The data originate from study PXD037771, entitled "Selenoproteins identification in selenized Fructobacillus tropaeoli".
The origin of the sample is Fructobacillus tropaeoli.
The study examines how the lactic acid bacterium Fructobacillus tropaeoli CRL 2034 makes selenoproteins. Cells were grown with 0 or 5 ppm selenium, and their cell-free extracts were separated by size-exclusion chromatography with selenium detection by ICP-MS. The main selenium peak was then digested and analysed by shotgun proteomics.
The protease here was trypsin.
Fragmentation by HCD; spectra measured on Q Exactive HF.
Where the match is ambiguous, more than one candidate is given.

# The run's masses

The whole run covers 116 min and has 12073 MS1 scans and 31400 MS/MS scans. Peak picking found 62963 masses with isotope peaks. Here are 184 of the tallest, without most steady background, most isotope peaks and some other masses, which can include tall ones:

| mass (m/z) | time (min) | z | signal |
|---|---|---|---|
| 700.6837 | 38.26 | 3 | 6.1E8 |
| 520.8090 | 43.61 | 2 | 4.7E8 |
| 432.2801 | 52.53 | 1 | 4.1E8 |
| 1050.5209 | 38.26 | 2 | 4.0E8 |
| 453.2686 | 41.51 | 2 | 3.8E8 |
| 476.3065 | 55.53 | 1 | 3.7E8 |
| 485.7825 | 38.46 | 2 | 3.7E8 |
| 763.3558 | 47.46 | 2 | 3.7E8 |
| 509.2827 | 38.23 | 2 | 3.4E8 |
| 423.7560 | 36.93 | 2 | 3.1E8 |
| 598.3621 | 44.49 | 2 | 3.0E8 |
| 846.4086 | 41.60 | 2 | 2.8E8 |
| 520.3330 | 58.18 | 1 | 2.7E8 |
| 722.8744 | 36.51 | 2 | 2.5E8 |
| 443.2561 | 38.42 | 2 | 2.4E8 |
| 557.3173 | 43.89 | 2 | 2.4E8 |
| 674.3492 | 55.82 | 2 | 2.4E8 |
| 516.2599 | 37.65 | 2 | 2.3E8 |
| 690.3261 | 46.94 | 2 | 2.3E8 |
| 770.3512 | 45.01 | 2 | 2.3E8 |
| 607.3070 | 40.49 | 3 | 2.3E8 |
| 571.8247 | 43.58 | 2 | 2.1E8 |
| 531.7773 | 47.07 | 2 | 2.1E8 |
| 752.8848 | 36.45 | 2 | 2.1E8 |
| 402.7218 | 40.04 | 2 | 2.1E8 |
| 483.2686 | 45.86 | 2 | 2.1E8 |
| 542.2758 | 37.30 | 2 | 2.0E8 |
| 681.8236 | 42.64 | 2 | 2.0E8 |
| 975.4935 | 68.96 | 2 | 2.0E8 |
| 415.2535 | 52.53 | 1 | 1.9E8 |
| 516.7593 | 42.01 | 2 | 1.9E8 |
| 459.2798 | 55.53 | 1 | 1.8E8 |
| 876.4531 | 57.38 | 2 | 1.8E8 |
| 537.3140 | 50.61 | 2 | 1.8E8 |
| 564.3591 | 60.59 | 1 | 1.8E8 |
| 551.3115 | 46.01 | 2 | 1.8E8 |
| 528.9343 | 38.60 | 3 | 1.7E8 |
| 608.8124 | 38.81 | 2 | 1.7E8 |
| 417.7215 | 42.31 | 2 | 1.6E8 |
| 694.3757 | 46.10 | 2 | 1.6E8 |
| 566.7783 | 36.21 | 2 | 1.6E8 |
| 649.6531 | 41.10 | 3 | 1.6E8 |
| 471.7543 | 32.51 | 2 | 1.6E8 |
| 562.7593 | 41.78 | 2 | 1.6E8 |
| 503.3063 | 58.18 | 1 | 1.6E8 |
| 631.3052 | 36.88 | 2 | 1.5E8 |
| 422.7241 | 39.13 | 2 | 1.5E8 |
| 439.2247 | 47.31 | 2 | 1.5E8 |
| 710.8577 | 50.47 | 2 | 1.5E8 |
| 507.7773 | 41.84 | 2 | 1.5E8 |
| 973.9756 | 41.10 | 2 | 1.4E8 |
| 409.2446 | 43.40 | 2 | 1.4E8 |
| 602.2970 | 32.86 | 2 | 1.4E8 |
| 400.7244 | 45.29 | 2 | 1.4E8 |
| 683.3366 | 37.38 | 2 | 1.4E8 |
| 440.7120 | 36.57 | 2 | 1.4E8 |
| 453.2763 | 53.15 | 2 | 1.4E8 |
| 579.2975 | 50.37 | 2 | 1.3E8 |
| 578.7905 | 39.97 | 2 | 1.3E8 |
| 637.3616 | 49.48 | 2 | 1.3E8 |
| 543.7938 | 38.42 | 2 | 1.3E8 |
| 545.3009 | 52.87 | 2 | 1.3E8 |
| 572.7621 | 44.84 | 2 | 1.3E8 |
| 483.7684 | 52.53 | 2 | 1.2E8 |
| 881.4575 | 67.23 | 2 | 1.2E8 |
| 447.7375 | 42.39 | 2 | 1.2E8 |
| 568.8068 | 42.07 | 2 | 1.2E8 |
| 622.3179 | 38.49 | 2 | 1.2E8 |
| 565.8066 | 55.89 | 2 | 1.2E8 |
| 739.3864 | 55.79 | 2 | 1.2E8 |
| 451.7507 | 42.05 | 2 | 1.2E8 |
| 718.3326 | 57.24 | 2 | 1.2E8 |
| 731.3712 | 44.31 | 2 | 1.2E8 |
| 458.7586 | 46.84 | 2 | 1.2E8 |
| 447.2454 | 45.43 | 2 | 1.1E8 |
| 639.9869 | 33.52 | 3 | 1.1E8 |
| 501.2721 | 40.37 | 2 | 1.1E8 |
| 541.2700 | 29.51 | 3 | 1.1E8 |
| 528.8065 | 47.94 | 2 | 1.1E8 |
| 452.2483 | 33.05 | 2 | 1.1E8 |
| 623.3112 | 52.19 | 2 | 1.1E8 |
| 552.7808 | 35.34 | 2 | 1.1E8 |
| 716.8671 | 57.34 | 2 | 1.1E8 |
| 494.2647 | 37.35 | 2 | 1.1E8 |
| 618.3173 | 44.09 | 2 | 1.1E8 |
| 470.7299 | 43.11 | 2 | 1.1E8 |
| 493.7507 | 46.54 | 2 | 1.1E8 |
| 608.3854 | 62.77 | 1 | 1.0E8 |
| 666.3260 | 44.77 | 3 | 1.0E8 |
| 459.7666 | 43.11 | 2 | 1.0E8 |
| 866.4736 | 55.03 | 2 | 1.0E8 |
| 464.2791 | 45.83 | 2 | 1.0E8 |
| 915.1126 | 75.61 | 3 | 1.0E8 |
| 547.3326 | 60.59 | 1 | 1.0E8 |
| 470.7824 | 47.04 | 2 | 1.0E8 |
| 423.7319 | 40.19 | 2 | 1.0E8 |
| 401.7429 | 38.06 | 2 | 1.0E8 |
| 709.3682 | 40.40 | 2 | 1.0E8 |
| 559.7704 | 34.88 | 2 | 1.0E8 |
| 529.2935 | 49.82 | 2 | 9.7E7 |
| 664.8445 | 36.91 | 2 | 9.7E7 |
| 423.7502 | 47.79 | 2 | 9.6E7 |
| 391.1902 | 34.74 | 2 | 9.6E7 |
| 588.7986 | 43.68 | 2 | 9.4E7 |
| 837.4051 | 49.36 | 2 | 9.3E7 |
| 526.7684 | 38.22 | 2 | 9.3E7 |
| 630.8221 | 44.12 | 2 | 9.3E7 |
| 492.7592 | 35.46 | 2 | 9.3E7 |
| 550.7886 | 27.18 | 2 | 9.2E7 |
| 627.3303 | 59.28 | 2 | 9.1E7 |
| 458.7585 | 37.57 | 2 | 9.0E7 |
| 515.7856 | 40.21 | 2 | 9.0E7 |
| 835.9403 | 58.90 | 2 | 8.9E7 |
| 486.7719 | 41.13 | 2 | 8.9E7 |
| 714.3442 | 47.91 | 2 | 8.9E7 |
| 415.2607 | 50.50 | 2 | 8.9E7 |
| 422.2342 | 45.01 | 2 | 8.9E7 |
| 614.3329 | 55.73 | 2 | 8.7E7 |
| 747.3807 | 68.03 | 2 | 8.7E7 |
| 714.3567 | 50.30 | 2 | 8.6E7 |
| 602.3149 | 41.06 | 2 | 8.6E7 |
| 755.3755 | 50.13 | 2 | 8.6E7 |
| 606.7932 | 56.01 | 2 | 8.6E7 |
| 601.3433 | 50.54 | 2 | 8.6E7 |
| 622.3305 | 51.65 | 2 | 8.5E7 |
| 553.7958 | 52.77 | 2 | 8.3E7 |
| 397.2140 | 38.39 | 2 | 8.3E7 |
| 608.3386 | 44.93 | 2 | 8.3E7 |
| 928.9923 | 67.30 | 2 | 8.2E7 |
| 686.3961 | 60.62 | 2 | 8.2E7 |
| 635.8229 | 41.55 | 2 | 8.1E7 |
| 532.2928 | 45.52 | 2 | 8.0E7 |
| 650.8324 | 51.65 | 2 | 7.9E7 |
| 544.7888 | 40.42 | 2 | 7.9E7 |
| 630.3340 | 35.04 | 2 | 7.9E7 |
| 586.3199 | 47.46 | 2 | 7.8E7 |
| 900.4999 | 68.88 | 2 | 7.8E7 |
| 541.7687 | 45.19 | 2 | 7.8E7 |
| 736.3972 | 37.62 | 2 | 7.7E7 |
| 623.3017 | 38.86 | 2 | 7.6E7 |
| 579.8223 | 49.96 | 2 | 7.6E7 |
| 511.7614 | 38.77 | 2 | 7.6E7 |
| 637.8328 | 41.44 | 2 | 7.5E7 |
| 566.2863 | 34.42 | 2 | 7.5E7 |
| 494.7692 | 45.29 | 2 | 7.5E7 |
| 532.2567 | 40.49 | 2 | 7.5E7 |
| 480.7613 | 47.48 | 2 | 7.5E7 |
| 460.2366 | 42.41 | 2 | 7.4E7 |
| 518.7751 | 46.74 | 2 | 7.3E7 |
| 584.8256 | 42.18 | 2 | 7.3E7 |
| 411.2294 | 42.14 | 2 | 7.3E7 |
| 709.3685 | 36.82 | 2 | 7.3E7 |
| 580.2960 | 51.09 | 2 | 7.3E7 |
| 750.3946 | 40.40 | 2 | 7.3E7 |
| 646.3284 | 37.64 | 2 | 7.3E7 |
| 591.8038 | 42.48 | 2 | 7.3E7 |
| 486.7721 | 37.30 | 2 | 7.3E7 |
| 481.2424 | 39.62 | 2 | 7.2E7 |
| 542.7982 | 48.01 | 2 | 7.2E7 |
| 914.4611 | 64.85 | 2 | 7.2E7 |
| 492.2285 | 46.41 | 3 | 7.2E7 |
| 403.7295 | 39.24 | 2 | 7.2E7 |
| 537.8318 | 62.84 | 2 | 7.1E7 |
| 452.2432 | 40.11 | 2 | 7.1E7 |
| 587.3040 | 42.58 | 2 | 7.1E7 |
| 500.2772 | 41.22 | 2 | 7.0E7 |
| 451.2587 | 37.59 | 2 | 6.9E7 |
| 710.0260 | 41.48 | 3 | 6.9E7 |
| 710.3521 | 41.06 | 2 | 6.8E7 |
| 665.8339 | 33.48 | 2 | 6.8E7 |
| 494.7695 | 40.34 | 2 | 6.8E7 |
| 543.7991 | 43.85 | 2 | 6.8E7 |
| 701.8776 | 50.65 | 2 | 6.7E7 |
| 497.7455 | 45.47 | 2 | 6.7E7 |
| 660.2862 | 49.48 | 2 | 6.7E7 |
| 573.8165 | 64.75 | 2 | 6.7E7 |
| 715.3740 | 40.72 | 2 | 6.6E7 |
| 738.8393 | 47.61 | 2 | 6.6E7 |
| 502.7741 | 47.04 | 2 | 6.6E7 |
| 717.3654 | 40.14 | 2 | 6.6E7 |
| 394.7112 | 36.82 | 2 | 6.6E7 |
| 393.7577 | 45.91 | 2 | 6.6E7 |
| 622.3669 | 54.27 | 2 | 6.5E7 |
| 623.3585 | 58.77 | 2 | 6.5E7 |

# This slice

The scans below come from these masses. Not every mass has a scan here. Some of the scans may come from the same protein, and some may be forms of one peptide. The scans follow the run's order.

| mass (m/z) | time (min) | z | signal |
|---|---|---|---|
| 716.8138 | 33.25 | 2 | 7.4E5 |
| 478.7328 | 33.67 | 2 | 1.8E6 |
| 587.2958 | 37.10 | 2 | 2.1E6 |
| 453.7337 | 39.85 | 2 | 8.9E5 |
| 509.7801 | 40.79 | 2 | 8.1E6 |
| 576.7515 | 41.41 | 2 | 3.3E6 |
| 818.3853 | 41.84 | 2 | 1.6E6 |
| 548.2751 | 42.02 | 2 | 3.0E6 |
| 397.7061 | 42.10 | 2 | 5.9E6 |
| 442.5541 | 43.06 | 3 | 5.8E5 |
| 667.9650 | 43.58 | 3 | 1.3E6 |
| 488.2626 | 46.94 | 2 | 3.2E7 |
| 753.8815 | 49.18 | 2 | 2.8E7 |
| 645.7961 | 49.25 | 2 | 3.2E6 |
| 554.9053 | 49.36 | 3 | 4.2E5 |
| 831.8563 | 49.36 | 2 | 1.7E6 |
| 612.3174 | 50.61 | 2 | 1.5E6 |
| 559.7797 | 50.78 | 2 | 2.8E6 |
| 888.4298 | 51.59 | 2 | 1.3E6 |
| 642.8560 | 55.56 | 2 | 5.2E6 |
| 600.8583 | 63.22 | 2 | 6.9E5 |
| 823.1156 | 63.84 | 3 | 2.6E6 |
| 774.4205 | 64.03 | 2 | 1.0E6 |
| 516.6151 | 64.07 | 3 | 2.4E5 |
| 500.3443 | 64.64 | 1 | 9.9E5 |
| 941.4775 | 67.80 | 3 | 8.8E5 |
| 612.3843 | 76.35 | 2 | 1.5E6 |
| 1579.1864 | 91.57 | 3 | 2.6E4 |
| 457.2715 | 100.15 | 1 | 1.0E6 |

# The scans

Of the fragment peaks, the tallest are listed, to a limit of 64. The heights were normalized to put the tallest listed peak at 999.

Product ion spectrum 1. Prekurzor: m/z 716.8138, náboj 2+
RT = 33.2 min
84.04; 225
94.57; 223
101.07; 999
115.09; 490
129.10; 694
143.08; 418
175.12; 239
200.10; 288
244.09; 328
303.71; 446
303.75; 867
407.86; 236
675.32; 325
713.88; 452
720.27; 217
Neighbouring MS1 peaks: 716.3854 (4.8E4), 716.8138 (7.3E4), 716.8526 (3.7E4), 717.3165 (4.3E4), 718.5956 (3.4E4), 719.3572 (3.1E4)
ID: AAQDEDQLEEER
Assignment confidence: weak
Lower-ranked matches: none close
Identified fragments: 175.12 y1, 675.32 y5, 143.08 b2, 115.09 a2, 84.04 imm E-18, 101.07 imm Q

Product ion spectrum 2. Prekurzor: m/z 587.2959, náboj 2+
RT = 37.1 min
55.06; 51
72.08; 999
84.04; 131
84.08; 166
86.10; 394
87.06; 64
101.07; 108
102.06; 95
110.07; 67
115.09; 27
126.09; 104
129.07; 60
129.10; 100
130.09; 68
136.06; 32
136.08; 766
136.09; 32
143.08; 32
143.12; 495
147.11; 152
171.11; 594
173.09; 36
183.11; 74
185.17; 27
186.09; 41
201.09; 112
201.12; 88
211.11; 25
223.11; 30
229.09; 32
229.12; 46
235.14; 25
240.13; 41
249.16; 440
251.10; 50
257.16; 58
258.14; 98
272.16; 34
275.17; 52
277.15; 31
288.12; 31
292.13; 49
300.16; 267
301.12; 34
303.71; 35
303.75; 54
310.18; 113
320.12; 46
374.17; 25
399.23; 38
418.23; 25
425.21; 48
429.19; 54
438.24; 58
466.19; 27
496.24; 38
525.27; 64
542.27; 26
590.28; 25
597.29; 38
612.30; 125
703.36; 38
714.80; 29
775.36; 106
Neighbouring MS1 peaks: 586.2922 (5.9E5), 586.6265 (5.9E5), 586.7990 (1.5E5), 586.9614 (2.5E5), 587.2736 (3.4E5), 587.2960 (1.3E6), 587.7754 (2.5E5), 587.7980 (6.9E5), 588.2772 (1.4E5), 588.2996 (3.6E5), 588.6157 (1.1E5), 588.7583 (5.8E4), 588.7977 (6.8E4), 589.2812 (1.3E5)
ID: VAEVYSSYQK
Assignment confidence: very strong
Lower-ranked matches: none close
Identified fragments: 147.11 y1, 275.17 y2, 438.24 y3, 525.27 y4, 612.30 y5, 775.36 y6, 171.11 b2, 300.16 b3, 399.23 b4, 129.10 y1-18, 130.09 y1-17, 257.16 y2-18, 258.14 y2-17, 143.12 a2, 272.16 a3, 173.09 internal AE-28, 201.09 internal AE, 201.12 internal EV-28, 211.11 internal EV-18, 223.11 internal YS-28, 229.12 internal EV, 251.10 internal YS, 292.13 internal YQ, 72.08 imm V, 84.04 imm E-18, 84.08 imm K-17, 101.07 imm Q, 102.06 imm E, 136.08 imm Y

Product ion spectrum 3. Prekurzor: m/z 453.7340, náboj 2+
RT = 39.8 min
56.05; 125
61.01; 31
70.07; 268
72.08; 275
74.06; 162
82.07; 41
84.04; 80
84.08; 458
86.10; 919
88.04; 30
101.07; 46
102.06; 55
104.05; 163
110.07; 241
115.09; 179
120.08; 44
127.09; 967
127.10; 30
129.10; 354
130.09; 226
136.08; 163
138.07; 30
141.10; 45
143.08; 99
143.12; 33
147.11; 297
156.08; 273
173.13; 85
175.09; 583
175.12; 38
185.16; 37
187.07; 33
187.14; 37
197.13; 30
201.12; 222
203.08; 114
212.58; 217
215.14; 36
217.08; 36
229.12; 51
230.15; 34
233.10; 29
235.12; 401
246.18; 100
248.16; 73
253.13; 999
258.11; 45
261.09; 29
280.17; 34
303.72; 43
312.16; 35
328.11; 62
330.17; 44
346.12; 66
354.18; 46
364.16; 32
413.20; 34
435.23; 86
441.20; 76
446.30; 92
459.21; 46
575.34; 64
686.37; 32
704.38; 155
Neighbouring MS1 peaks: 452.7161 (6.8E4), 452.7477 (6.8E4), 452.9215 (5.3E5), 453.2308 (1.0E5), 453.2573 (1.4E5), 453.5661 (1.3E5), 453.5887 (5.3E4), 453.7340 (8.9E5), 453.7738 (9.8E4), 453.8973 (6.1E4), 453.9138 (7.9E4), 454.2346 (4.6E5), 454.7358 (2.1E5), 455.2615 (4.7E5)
ID: AMEESLVK
Assignment confidence: very strong
Lower-ranked matches: none close
Identified fragments: 147.11 y1, 246.18 y2, 446.30 y4, 575.34 y5, 704.38 y6, 203.08 b2, 129.10 y1-18, 130.09 y1-17, 215.14 y4-17^2, 686.37 y6-18, 175.09 a2, 312.16 internal ESL-18, 328.11 internal EES-18, 330.17 internal ESL, 346.12 internal EES, 459.21 internal EESL, 72.08 imm V, 84.04 imm E-18, 84.08 imm K-17, 86.10 imm L/I, 102.06 imm E, 104.05 imm M

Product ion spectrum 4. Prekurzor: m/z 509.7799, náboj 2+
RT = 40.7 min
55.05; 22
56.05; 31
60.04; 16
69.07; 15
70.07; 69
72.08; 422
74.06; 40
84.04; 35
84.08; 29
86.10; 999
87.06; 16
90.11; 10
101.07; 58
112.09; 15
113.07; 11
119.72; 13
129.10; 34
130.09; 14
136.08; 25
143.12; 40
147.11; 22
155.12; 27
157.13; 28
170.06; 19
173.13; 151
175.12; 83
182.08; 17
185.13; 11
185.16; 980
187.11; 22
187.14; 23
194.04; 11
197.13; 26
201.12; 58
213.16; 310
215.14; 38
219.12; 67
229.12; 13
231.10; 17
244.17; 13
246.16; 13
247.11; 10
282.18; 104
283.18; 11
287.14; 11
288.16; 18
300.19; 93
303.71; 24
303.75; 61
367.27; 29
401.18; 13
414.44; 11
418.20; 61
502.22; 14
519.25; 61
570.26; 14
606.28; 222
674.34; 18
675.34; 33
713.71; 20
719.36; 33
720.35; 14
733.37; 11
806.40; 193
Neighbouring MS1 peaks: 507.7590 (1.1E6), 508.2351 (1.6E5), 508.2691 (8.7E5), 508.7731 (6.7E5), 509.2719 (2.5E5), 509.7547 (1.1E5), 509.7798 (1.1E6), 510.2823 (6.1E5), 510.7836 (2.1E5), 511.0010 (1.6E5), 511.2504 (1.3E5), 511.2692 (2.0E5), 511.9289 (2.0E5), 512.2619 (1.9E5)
ID: LVSLSTGGER
Assignment confidence: very strong
Lower-ranked matches: none close
Identified fragments: 175.12 y1, 418.20 y4, 519.25 y5, 606.28 y6, 719.36 y7, 806.40 y8, 213.16 b2, 300.19 b3, 287.14 y2-17, 401.18 y4-17, 502.22 y5-17, 282.18 b3-18, 185.16 a2, 173.13 internal SL-28, 187.11 internal VS, 201.12 internal SL, 288.16 internal SLS, 60.04 imm S, 72.08 imm V, 74.06 imm T, 84.04 imm E-18, 86.10 imm L/I, 112.09 imm R-17

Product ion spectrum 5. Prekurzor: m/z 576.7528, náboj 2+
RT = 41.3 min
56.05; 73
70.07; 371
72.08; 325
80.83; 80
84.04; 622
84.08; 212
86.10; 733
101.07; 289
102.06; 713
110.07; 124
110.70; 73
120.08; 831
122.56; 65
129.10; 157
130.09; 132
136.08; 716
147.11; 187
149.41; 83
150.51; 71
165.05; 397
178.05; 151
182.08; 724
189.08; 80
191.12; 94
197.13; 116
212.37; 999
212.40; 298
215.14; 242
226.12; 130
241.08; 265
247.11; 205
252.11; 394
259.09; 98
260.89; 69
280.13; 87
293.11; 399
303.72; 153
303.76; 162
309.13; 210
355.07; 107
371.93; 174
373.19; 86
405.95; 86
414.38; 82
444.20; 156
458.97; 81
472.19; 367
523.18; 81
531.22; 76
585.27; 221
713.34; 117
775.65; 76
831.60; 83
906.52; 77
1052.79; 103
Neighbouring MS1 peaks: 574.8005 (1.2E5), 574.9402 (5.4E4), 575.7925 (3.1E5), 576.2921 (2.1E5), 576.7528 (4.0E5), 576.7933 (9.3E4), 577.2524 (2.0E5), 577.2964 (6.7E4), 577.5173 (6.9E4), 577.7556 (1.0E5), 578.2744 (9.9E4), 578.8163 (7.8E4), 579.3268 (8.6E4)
ID: NHGYIQEEY
Assignment confidence: very strong
Lower-ranked matches: none close
Identified fragments: 182.08 y1, 252.11 b2, 309.13 b3, 472.19 b4, 585.27 b5, 713.34 b6, 293.11 y2-18, 444.20 a4, 84.04 imm E-18, 86.10 imm L/I, 101.07 imm Q, 102.06 imm E, 110.07 imm H, 136.08 imm Y

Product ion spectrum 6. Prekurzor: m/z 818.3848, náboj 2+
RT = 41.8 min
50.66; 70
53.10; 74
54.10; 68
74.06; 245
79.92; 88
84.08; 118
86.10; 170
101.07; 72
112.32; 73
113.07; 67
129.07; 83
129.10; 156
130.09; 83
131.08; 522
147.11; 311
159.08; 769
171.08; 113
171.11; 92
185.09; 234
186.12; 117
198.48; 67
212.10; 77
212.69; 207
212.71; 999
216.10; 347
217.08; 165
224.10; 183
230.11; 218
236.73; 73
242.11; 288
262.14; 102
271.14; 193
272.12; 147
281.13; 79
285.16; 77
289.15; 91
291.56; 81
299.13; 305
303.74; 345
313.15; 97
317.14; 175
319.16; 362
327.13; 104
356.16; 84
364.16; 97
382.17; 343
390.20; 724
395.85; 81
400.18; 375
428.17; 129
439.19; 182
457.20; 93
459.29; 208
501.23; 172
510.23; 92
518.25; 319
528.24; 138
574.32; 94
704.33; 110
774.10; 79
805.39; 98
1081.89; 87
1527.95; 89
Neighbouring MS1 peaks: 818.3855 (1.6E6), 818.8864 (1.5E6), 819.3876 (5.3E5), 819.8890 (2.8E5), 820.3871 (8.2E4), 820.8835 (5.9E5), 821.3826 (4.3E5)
ID: SAGTTGAEGVTWQAGDK
Assignment confidence: very strong
Lower-ranked matches: none close
Identified fragments: 147.11 y1, 262.14 y2, 319.16 y3, 390.20 y4, 518.25 y5, 704.33 y6, 805.39 y7, 159.08 b2, 216.10 b3, 317.14 b4, 129.10 y1-18, 130.09 y1-17, 501.23 y5-17, 299.13 b4-18, 400.18 b5-18, 457.20 b6-18, 528.24 b7-18, 131.08 a2, 289.15 a4, 129.07 internal AG, 212.10 internal AGT-18, 230.11 internal AGT, 74.06 imm T, 84.08 imm K-17, 101.07 imm Q

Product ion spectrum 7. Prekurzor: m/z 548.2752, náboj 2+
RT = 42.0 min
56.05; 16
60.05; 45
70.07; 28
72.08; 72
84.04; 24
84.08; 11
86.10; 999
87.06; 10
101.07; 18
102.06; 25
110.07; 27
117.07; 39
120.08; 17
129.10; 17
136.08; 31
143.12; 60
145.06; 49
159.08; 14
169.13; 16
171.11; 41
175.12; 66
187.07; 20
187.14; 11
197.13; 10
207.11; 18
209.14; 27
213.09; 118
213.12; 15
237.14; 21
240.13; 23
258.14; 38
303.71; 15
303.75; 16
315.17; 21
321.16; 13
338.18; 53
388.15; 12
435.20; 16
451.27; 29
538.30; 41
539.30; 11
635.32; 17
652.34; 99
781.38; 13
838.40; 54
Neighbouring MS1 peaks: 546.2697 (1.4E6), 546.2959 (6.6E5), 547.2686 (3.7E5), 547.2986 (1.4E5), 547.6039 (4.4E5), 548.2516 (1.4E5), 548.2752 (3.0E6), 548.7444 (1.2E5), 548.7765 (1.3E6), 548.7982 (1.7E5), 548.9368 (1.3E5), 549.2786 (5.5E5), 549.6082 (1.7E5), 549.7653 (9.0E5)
ID: SIGGVSASFDR
Assignment confidence: strong
Lower-ranked matches: none close
Identified fragments: 175.12 y1, 781.38 y7, 838.40 y8, 258.14 b3, 315.17 b4, 240.13 b3-18, 60.05 a1, 143.12 internal IG-28, 159.08 internal SA, 171.11 internal IG, 72.08 imm V, 86.10 imm L/I, 120.08 imm F

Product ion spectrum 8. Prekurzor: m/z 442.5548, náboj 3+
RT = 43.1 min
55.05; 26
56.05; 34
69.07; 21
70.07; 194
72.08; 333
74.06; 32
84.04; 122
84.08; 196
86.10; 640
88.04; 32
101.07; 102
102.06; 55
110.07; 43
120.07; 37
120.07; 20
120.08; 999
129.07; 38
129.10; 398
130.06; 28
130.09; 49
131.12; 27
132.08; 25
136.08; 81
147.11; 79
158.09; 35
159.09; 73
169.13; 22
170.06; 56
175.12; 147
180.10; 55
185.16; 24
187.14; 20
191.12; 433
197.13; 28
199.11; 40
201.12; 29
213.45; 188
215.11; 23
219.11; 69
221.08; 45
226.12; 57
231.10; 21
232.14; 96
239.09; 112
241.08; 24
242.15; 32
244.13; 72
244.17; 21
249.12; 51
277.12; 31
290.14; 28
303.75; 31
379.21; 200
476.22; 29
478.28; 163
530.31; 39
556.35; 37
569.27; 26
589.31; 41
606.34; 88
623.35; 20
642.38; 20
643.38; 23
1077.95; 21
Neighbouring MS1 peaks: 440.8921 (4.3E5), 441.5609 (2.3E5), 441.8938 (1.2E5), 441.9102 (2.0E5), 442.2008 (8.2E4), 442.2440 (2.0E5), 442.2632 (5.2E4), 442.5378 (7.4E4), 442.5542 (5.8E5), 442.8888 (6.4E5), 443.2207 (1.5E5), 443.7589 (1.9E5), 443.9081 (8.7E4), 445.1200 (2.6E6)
ID: AFEEDKQVFGR
Assignment confidence: strong
Lower-ranked matches: none close
Identified fragments: 175.12 y1, 232.14 y2, 379.21 y3, 478.28 y4, 606.34 y5, 219.11 b2, 158.09 y1-17, 215.11 y2-17, 589.31 y5-17, 191.12 a2, 244.13 internal DK, 249.12 internal FE-28, 277.12 internal FE, 72.08 imm V, 84.04 imm E-18, 84.08 imm K-17, 88.04 imm D, 101.07 imm Q, 102.06 imm E, 120.08 imm F

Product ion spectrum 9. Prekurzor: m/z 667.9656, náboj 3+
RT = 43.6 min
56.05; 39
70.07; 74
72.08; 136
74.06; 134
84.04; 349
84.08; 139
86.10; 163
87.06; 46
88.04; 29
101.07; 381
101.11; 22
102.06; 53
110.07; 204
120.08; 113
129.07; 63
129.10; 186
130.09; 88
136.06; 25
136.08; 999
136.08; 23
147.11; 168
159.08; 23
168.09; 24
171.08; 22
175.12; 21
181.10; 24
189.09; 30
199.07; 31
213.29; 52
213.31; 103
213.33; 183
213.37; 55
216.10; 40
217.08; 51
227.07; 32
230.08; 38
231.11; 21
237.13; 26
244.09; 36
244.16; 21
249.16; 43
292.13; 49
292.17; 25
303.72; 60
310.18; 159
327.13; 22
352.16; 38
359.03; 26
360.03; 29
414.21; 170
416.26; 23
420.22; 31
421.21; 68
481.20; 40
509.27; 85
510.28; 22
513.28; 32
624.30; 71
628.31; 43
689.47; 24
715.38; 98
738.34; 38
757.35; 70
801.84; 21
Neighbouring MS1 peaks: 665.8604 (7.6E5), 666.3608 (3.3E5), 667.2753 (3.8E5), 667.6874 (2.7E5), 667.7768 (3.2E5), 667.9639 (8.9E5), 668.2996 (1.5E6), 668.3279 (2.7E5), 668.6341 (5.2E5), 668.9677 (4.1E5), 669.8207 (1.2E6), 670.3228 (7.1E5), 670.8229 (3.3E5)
ID: YLHVDEYQDTNDAQYK
Assignment confidence: very strong
Lower-ranked matches: none close
Identified fragments: 147.11 y1, 74.06 y1^2, 310.18 y2, 509.27 y4, 624.30 y5, 738.34 y6, 414.21 b3, 513.28 b4, 628.31 b5, 757.35 b6, 129.10 y1-18, 130.09 y1-17, 292.17 y2-18, 420.22 y3-18, 421.21 y3-17, 249.16 a2, 189.09 internal DT-28, 199.07 internal DT-18, 216.10 internal TN, 217.08 internal DT, 230.08 internal ND, 237.13 internal HV, 244.09 internal QD, 292.13 internal YQ, 352.16 internal HVD, 481.20 internal HVDE, 72.08 imm V, 84.04 imm E-18, 84.08 imm K-17, 86.10 imm L/I, 87.06 imm N, 88.04 imm D, 101.07 imm Q, 101.11 imm K, 102.06 imm E, 110.07 imm H, 136.08 imm Y

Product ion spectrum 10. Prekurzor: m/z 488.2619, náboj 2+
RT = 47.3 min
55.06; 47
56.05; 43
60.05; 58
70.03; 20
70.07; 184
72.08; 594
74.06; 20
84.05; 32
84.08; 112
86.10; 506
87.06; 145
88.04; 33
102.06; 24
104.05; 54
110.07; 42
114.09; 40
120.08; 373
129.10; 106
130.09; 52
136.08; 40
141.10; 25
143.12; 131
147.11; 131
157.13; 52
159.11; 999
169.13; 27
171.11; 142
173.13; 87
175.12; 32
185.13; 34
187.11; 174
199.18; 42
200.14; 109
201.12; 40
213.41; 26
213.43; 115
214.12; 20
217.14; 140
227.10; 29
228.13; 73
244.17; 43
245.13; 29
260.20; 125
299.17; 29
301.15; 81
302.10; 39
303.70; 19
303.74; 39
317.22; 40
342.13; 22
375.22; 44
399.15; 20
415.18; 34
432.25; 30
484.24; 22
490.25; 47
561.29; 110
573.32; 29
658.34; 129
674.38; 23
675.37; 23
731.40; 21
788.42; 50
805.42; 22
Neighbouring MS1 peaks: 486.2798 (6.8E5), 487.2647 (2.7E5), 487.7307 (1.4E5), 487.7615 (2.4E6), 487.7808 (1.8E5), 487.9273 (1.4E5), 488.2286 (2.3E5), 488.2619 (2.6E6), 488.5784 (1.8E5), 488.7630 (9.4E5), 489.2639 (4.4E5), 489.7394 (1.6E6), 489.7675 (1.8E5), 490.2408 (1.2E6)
ID: VAFPEDGIK
Assignment confidence: very strong
Lower-ranked matches: none close
Identified fragments: 147.11 y1, 260.20 y2, 317.22 y3, 432.25 y4, 561.29 y5, 658.34 y6, 171.11 b2, 129.10 y1-18, 130.09 y1-17, 143.12 a2, 227.10 internal PE, 302.10 internal EDG, 342.13 internal PED, 399.15 internal PEDG, 415.18 internal EDGI, 70.07 imm P, 72.08 imm V, 84.05 imm E-18, 84.08 imm K-17, 86.10 imm L/I, 88.04 imm D, 102.06 imm E, 120.08 imm F
Probably mixed in: SVNLADDLK, 2+, precursor 487.76. Ions: 187.11 b2, 301.15 b3, 375.22 y3, 674.38 y6, 788.42 y7

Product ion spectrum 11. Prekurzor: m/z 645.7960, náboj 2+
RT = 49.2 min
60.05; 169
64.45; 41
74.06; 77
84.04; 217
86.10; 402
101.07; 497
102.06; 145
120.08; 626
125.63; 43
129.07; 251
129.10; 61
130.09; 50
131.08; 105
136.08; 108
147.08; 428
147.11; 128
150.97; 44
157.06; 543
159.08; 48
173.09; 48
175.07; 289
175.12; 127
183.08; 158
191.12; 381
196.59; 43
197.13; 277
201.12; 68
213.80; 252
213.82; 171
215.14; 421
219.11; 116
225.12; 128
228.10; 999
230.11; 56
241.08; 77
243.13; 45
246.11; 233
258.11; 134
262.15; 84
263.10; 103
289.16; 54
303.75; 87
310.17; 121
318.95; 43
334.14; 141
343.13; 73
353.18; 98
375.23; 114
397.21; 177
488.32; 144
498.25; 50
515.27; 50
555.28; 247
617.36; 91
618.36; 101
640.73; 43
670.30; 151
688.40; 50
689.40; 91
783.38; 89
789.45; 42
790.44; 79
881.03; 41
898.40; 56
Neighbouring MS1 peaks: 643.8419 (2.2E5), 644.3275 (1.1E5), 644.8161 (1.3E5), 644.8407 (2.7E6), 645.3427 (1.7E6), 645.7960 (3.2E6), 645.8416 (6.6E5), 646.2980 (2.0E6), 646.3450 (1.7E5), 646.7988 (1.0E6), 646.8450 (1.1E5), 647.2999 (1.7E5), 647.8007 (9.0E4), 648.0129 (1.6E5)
ID: SSAFDLDGTSYK
Assignment confidence: very strong
Lower-ranked matches: none close
Identified fragments: 147.11 y1, 310.17 y2, 397.21 y3, 498.25 y4, 555.28 y5, 670.30 y6, 783.38 y7, 898.40 y8, 175.07 b2, 246.11 b3, 129.10 y1-18, 130.09 y1-17, 157.06 b2-18, 228.10 b3-18, 60.05 a1, 147.08 a2, 131.08 internal SA-28, 159.08 internal SA, 191.12 internal AF-28, 219.11 internal AF, 263.10 internal FD, 334.14 internal AFD, 74.06 imm T, 86.10 imm L/I, 120.08 imm F, 136.08 imm Y

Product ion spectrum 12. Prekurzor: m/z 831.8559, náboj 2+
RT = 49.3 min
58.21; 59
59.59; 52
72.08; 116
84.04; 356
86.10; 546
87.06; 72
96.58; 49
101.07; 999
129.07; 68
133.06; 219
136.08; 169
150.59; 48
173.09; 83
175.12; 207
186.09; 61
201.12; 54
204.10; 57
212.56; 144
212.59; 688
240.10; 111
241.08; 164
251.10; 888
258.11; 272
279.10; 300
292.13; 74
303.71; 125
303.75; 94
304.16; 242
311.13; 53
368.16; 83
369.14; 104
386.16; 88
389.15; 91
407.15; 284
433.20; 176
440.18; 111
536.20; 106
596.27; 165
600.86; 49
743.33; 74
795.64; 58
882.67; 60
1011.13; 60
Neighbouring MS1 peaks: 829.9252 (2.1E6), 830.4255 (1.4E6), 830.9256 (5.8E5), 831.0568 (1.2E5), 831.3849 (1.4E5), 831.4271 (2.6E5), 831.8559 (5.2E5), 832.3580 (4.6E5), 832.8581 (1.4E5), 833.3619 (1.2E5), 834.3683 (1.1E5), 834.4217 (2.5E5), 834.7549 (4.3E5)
ID: DYQEQAANFYEER
Assignment confidence: very strong
Lower-ranked matches: none close
Identified fragments: 175.12 y1, 304.16 y2, 433.20 y3, 596.27 y4, 743.33 y5, 279.10 b2, 407.15 b3, 536.20 b4, 251.10 a2, 368.16 internal QEQ-18, 386.16 internal QEQ, 84.04 imm E-18, 87.06 imm N, 101.07 imm Q, 136.08 imm Y

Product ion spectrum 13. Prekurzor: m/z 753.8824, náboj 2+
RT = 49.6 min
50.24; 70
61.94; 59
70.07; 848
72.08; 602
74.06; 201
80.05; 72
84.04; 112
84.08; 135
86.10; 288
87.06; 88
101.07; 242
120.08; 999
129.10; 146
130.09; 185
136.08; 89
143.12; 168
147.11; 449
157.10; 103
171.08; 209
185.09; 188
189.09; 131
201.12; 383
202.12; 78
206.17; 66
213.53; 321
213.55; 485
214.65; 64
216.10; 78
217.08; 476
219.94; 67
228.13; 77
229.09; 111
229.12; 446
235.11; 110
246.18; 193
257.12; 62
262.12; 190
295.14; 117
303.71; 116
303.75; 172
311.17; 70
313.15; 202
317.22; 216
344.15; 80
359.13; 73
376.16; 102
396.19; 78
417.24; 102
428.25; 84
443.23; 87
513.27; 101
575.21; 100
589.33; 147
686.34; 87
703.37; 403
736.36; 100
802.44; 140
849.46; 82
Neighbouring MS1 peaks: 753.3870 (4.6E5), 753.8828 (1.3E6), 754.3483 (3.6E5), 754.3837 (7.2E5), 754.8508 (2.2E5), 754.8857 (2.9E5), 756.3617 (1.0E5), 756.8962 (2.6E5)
ID: no reliable match

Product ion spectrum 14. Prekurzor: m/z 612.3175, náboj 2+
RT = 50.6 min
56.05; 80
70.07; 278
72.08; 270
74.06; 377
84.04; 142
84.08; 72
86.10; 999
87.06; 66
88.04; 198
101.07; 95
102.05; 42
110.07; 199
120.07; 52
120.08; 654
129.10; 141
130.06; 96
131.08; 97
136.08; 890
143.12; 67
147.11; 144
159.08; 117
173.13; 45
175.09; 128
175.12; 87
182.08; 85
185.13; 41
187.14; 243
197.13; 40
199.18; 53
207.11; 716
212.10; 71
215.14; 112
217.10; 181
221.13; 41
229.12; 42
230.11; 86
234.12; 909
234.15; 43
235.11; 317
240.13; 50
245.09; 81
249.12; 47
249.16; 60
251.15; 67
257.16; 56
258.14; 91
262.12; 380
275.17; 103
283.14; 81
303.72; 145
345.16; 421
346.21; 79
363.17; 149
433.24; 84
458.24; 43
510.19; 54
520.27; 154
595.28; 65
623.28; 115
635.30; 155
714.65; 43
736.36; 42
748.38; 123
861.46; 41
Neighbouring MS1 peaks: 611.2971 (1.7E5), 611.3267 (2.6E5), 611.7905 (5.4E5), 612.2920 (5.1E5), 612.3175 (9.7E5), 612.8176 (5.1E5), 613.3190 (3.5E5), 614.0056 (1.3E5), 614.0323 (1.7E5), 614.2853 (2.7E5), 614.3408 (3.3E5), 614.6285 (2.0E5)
ID: NFTILDSSAQK
Assignment confidence: very strong
Lower-ranked matches: none close
Identified fragments: 147.11 y1, 275.17 y2, 346.21 y3, 433.24 y4, 520.27 y5, 635.30 y6, 748.38 y7, 861.46 y8, 262.12 b2, 363.17 b3, 129.10 y1-18, 257.16 y2-18, 258.14 y2-17, 245.09 b2-17, 345.16 b3-18, 458.24 b4-18, 87.06 a1, 234.12 a2, 131.08 internal SA-28, 159.08 internal SA, 187.14 internal TI-28, 197.13 internal TI-18, 215.14 internal TI, 221.13 internal FT-28, 229.12 internal LD, 249.12 internal FT, 74.06 imm T, 84.04 imm Q-17, 84.08 imm K-17, 86.10 imm L/I, 88.04 imm D, 101.07 imm Q, 120.08 imm F

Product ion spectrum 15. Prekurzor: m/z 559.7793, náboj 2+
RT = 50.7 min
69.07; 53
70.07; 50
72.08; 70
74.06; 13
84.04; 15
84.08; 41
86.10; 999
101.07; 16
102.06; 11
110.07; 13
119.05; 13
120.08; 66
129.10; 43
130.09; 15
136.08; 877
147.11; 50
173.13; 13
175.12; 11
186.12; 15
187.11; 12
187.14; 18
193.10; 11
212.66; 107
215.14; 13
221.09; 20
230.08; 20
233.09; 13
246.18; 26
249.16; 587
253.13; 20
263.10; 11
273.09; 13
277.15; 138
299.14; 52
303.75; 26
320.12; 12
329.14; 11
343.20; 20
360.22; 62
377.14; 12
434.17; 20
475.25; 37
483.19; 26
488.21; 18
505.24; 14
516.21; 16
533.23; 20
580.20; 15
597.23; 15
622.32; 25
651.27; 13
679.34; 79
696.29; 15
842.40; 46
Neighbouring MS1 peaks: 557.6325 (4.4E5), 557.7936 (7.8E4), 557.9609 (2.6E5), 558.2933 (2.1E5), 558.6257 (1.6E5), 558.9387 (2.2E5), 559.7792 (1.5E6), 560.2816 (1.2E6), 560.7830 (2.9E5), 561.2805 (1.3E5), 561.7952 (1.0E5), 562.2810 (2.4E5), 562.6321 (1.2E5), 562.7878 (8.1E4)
ID: IYYGFDNVK
Assignment confidence: very strong
Lower-ranked matches: none close
Identified fragments: 147.11 y1, 246.18 y2, 360.22 y3, 475.25 y4, 622.32 y5, 679.34 y6, 842.40 y7, 277.15 b2, 129.10 y1-18, 130.09 y1-17, 343.20 y3-17, 249.16 a2, 193.10 internal YG-28, 221.09 internal YG, 230.08 internal DN, 263.10 internal FD, 320.12 internal GFD, 329.14 internal DNV, 377.14 internal FDN, 434.17 internal GFDN, 483.19 internal YGFD, 72.08 imm V, 84.08 imm K-17, 86.10 imm L/I, 120.08 imm F, 136.08 imm Y

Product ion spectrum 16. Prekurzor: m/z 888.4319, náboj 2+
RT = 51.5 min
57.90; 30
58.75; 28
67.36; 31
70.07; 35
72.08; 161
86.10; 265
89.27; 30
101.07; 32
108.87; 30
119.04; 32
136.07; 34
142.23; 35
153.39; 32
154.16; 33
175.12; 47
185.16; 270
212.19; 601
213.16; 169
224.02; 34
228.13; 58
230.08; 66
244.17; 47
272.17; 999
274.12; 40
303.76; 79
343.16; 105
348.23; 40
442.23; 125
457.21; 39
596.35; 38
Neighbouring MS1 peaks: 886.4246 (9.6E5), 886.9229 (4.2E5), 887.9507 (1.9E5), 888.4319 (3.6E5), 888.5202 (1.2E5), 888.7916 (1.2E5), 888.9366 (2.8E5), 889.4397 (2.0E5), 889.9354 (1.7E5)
ID: VINDLNLDSNQYDPR
Assignment confidence: strong
Lower-ranked matches: none close
Identified fragments: 175.12 y1, 272.17 y2, 213.16 b2, 442.23 b4, 185.16 a2, 228.13 internal IN, 230.08 internal ND, 343.16 internal IND, 457.21 internal NDLN, 70.07 imm P, 72.08 imm V, 86.10 imm L/I, 101.07 imm Q, 136.07 imm Y

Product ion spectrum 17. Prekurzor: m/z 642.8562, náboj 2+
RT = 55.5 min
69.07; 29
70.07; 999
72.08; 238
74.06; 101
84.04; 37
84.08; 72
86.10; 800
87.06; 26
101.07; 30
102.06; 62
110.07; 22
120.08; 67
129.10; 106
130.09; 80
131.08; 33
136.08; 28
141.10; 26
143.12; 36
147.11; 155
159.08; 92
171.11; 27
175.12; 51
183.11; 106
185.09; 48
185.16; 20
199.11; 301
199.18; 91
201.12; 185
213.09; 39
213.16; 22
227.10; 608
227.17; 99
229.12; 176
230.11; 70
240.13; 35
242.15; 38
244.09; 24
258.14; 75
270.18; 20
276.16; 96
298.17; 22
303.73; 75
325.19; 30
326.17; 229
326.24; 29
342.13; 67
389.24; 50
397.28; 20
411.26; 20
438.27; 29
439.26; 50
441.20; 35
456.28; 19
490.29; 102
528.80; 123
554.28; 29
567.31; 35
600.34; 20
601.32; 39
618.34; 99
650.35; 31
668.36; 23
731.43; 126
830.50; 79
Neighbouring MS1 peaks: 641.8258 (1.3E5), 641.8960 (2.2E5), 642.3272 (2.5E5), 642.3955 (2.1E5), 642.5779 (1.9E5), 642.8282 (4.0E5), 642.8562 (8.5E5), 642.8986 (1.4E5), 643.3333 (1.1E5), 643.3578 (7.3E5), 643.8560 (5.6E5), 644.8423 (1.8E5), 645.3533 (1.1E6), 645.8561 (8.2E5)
ID: IDPEVLQTIEK
Assignment confidence: very strong
Lower-ranked matches: none close
Identified fragments: 147.11 y1, 276.16 y2, 389.24 y3, 490.29 y4, 618.34 y5, 731.43 y6, 830.50 y7, 528.80 y9^2, 229.12 b2, 326.17 b3, 554.28 b5, 129.10 y1-18, 130.09 y1-17, 258.14 y2-18, 600.34 y5-18, 601.32 y5-17, 201.12 a2, 298.17 a3, 185.09 internal DP-28, 185.16 internal VL-28, 199.11 internal PE-28, 213.09 internal DP, 213.16 internal VL, 227.10 internal PE, 230.11 internal QT, 242.15 internal LQ, 342.13 internal DPE, 439.26 internal PEVL, 441.20 internal DPEV, 456.28 internal LQTI, 567.31 internal PEVLQ, 668.36 internal PEVLQT, 70.07 imm P, 72.08 imm V, 74.06 imm T, 84.04 imm E-18, 84.08 imm K-17, 86.10 imm L/I, 101.07 imm Q, 102.06 imm E

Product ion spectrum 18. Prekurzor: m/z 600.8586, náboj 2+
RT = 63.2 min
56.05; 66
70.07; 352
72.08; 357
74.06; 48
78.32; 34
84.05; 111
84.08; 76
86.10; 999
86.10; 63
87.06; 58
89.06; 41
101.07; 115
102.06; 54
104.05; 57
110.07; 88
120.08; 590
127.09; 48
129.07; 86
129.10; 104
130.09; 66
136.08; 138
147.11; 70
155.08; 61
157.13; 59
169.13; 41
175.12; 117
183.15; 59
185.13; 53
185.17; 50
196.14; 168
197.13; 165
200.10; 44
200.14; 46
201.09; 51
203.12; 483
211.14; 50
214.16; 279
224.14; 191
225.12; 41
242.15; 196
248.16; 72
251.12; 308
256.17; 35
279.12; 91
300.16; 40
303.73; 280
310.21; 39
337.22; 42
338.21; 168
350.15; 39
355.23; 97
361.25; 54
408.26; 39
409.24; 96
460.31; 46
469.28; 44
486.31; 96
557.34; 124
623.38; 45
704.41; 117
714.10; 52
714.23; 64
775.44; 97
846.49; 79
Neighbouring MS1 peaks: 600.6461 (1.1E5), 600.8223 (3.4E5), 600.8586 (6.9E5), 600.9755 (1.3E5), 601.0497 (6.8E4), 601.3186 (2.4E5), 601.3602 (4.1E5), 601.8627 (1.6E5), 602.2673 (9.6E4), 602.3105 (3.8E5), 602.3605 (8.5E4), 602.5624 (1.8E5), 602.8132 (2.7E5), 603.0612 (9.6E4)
ID: QLLAAFAPITR
Assignment confidence: very strong
Lower-ranked matches: none close
Identified fragments: 175.12 y1, 486.31 y4, 557.34 y5, 704.41 y6, 775.44 y7, 846.49 y8, 242.15 b2, 355.23 b3, 469.28 y4-17, 224.14 b2-18, 225.12 b2-17, 337.22 b3-18, 338.21 b3-17, 408.26 b4-18, 409.24 b4-17, 101.07 a1, 214.16 a2, 157.13 internal LA-28, 183.15 internal PI-28, 185.13 internal LA, 211.14 internal PI, 256.17 internal LAA, 70.07 imm P, 74.06 imm T, 84.05 imm Q-17, 86.10 imm L/I, 120.08 imm F

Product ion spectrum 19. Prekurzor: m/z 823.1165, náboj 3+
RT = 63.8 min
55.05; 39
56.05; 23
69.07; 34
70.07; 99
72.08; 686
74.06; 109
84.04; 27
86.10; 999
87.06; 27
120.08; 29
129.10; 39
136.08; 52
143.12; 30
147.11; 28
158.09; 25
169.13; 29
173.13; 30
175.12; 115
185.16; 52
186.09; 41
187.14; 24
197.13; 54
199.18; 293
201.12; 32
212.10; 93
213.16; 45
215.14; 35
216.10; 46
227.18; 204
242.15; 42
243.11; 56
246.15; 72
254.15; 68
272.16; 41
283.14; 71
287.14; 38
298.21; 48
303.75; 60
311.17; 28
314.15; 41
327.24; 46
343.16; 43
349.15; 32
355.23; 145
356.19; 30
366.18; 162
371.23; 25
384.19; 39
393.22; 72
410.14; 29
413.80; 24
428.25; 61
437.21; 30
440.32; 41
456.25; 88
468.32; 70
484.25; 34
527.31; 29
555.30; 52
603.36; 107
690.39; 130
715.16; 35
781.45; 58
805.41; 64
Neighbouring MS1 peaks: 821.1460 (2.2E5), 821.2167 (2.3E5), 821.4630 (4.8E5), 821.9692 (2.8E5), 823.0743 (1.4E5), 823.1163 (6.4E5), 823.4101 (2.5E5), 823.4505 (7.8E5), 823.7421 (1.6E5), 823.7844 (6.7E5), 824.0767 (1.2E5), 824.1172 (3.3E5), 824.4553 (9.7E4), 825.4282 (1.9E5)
ID: IIAGINQAPNATVITNADSPIFAR
Assignment confidence: strong
Lower-ranked matches: none close
Identified fragments: 175.12 y1, 246.15 y2, 393.22 y3, 603.36 y5, 690.39 y6, 805.41 y7, 227.18 b2, 298.21 b3, 355.23 b4, 468.32 b5, 781.45 b8, 158.09 y1-17, 199.18 a2, 327.24 a4, 440.32 a5, 173.13 internal TV-28, 185.16 internal VI-28, 186.09 internal NA, 187.14 internal IT-28, 197.13 internal IT-18, 201.12 internal TV, 212.10 internal PN, 213.16 internal VI, 215.14 internal IT, 216.10 internal TN, 242.15 internal IAG, 243.11 internal NQ, 254.15 internal ATV-18, 272.16 internal ATV, 283.14 internal APN, 287.14 internal NAT, 314.15 internal NQA, 356.19 internal INQ, 384.19 internal PNAT, 428.25 internal VITN, 70.07 imm P, 72.08 imm V, 74.06 imm T, 84.04 imm Q-17, 86.10 imm L/I, 87.06 imm N, 120.08 imm F

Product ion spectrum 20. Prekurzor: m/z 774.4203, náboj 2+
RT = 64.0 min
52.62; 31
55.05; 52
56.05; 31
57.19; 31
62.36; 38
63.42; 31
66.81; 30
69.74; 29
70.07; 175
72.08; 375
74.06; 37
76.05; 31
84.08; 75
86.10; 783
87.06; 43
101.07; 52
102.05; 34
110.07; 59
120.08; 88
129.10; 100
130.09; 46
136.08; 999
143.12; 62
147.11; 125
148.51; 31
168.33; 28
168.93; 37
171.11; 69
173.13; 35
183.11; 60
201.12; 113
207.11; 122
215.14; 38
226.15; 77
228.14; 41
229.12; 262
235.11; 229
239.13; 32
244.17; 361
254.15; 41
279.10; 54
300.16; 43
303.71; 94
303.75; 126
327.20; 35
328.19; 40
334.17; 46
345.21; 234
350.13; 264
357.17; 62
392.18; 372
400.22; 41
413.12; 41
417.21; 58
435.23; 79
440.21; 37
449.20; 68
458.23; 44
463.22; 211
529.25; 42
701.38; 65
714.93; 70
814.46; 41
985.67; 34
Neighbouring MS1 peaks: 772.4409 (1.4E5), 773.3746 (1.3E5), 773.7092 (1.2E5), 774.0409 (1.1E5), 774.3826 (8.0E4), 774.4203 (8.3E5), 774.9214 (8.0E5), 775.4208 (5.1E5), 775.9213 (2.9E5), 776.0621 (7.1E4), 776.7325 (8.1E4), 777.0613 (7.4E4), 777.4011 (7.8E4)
ID: LDYAVTALNELTPK
Assignment confidence: very strong
Lower-ranked matches: none close
Identified fragments: 147.11 y1, 244.17 y2, 345.21 y3, 701.38 y6, 814.46 y7, 229.12 b2, 392.18 b3, 463.22 b4, 129.10 y1-18, 130.09 y1-17, 226.15 y2-18, 327.20 y3-18, 328.19 y3-17, 201.12 a2, 143.12 internal AV-28, 171.11 internal AV, 207.11 internal YA-28, 215.14 internal LT, 235.11 internal YA, 279.10 internal DY, 334.17 internal YAV, 350.13 internal DYA, 357.17 internal LNE, 400.22 internal TALN, 449.20 internal DYAV, 458.23 internal NELT, 70.07 imm P, 72.08 imm V, 74.06 imm T, 84.08 imm K-17, 86.10 imm L/I, 87.06 imm N, 102.05 imm E, 136.08 imm Y

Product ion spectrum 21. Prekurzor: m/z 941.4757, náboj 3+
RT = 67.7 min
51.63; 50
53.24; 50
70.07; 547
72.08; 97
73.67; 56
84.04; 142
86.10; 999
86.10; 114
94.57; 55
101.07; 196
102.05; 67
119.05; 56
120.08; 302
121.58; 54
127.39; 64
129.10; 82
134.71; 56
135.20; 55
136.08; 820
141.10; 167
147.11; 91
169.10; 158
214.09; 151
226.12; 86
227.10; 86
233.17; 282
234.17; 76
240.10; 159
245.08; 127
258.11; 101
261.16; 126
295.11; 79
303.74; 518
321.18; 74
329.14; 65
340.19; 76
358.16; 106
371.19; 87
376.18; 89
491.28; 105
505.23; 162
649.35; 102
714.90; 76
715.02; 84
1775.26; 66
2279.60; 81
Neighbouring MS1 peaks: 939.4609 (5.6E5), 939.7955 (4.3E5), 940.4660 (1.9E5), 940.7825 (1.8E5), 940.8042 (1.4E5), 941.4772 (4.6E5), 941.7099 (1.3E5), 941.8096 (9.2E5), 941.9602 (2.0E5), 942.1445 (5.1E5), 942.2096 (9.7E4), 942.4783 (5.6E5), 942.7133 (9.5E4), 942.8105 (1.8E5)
ID: FIDEISPELIEQAYPAGGSGVSAGLSSK
Assignment confidence: strong
Lower-ranked matches: none close
Identified fragments: 147.11 y1, 321.18 y3, 491.28 y5, 649.35 y7, 261.16 b2, 376.18 b3, 505.23 b4, 129.10 y1-18, 233.17 a2, 141.10 internal PA-28, 169.10 internal PA, 226.12 internal PAG, 227.10 internal PE, 240.10 internal EQ-18, 245.08 internal DE, 258.11 internal EQ, 329.14 internal EQA, 340.19 internal PEL, 358.16 internal IDE, 371.19 internal IEQ, 70.07 imm P, 72.08 imm V, 84.04 imm E-18, 86.10 imm L/I, 101.07 imm Q, 102.05 imm E, 120.08 imm F, 136.08 imm Y

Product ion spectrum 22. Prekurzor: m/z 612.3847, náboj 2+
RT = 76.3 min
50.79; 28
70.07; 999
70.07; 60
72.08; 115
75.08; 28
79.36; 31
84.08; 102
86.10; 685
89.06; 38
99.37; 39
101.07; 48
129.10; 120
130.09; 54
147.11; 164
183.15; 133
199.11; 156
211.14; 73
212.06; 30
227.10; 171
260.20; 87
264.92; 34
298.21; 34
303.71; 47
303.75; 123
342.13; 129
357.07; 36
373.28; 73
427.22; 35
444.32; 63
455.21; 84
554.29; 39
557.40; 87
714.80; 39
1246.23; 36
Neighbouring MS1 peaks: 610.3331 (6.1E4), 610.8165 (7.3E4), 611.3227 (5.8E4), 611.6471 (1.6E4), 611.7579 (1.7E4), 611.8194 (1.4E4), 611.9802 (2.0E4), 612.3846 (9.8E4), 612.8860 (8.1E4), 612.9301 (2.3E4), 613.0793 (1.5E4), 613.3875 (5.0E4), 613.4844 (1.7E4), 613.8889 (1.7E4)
ID: LPEDLVLALLK
Assignment confidence: very strong
Lower-ranked matches: none close
Identified fragments: 147.11 y1, 260.20 y2, 373.28 y3, 444.32 y4, 557.40 y5, 211.14 b2, 455.21 b4, 129.10 y1-18, 130.09 y1-17, 183.15 a2, 199.11 internal PE-28, 227.10 internal PE, 298.21 internal LAL, 342.13 internal PED, 70.07 imm P, 72.08 imm V, 84.08 imm K-17, 86.10 imm L/I

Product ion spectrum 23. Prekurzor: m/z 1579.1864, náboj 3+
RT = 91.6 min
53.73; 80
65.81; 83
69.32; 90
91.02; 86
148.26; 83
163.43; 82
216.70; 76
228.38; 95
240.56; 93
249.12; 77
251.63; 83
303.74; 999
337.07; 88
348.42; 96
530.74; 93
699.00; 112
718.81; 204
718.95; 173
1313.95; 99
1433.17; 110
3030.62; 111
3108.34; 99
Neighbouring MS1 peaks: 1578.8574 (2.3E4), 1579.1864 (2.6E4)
ID: not identified

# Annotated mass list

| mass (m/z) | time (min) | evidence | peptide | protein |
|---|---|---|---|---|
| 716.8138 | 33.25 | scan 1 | AAQDEDQLEEER (uncertain) | pcrA, if the peptide is right |
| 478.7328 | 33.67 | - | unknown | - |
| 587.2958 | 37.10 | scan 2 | VAEVYSSYQK | pcrA |
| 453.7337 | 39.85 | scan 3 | AMEESLVK | pcrA |
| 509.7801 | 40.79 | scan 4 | LVSLSTGGER | murT |
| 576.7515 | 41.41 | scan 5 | NHGYIQEEY | murT |
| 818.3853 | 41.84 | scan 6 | SAGTTGAEGVTWQAGDK | pcrA |
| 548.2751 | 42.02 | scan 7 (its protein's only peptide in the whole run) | SIGGVSASFDR | HTH cro/C1-type domain-containing protein (A0ABM9MNL8) (rests on one peptide) |
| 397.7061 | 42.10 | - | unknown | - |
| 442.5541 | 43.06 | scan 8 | AFEEDKQVFGR | murT |
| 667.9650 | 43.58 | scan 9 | YLHVDEYQDTNDAQYK | pcrA |
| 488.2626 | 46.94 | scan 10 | VAFPEDGIK | pcrA |
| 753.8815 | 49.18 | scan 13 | unknown | - |
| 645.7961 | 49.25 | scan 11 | SSAFDLDGTSYK | murT |
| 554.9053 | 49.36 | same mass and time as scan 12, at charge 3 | DYQEQAANFYEER | pcrA |
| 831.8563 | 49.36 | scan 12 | DYQEQAANFYEER | pcrA |
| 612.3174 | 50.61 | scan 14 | NFTILDSSAQK | pcrA |
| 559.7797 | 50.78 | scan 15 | IYYGFDNVK | murT |
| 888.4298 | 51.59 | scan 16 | VINDLNLDSNQYDPR | pcrA |
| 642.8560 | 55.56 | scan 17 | IDPEVLQTIEK | murT |
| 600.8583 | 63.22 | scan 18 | QLLAAFAPITR | pcrA |
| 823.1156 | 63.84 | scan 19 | IIAGINQAPNATVITNADSPIFAR | murT |
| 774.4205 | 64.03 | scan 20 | LDYAVTALNELTPK | murT |
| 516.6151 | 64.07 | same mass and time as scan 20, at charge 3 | LDYAVTALNELTPK | murT |
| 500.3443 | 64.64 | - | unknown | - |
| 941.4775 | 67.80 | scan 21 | FIDEISPELIEQAYPAGGSGVSAGLSSK | pcrA |
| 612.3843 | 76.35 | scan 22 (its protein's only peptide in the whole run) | LPEDLVLALLK | lysA (rests on one peptide) |
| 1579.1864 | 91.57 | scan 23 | unknown | - |
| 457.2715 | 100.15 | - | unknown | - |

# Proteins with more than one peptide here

- Scans 2, 3, 6, 9, 10, 12, 14, 16, 18 and 21: 10 peptides of ATP-dependent DNA helicase (pcrA, A0A3F3H0D4). These scans cover residues 111-121, 127-141, 159-181, 218-233, 365-372, 638-665, 687-703 and 728-747 of its 749 residues. Scan 1 may belong here too.
- Scans 4, 5, 8, 11, 15, 17, 19 and 20: 8 peptides of Lipid II isoglutaminyl synthase (glutamine-hydrolyzing) subunit MurT (murT, A0A3F3GZA8). These scans cover residues 38-48, 156-179, 187-195, 245-270, 302-312, 380-389 and 444-452 of its 452 residues.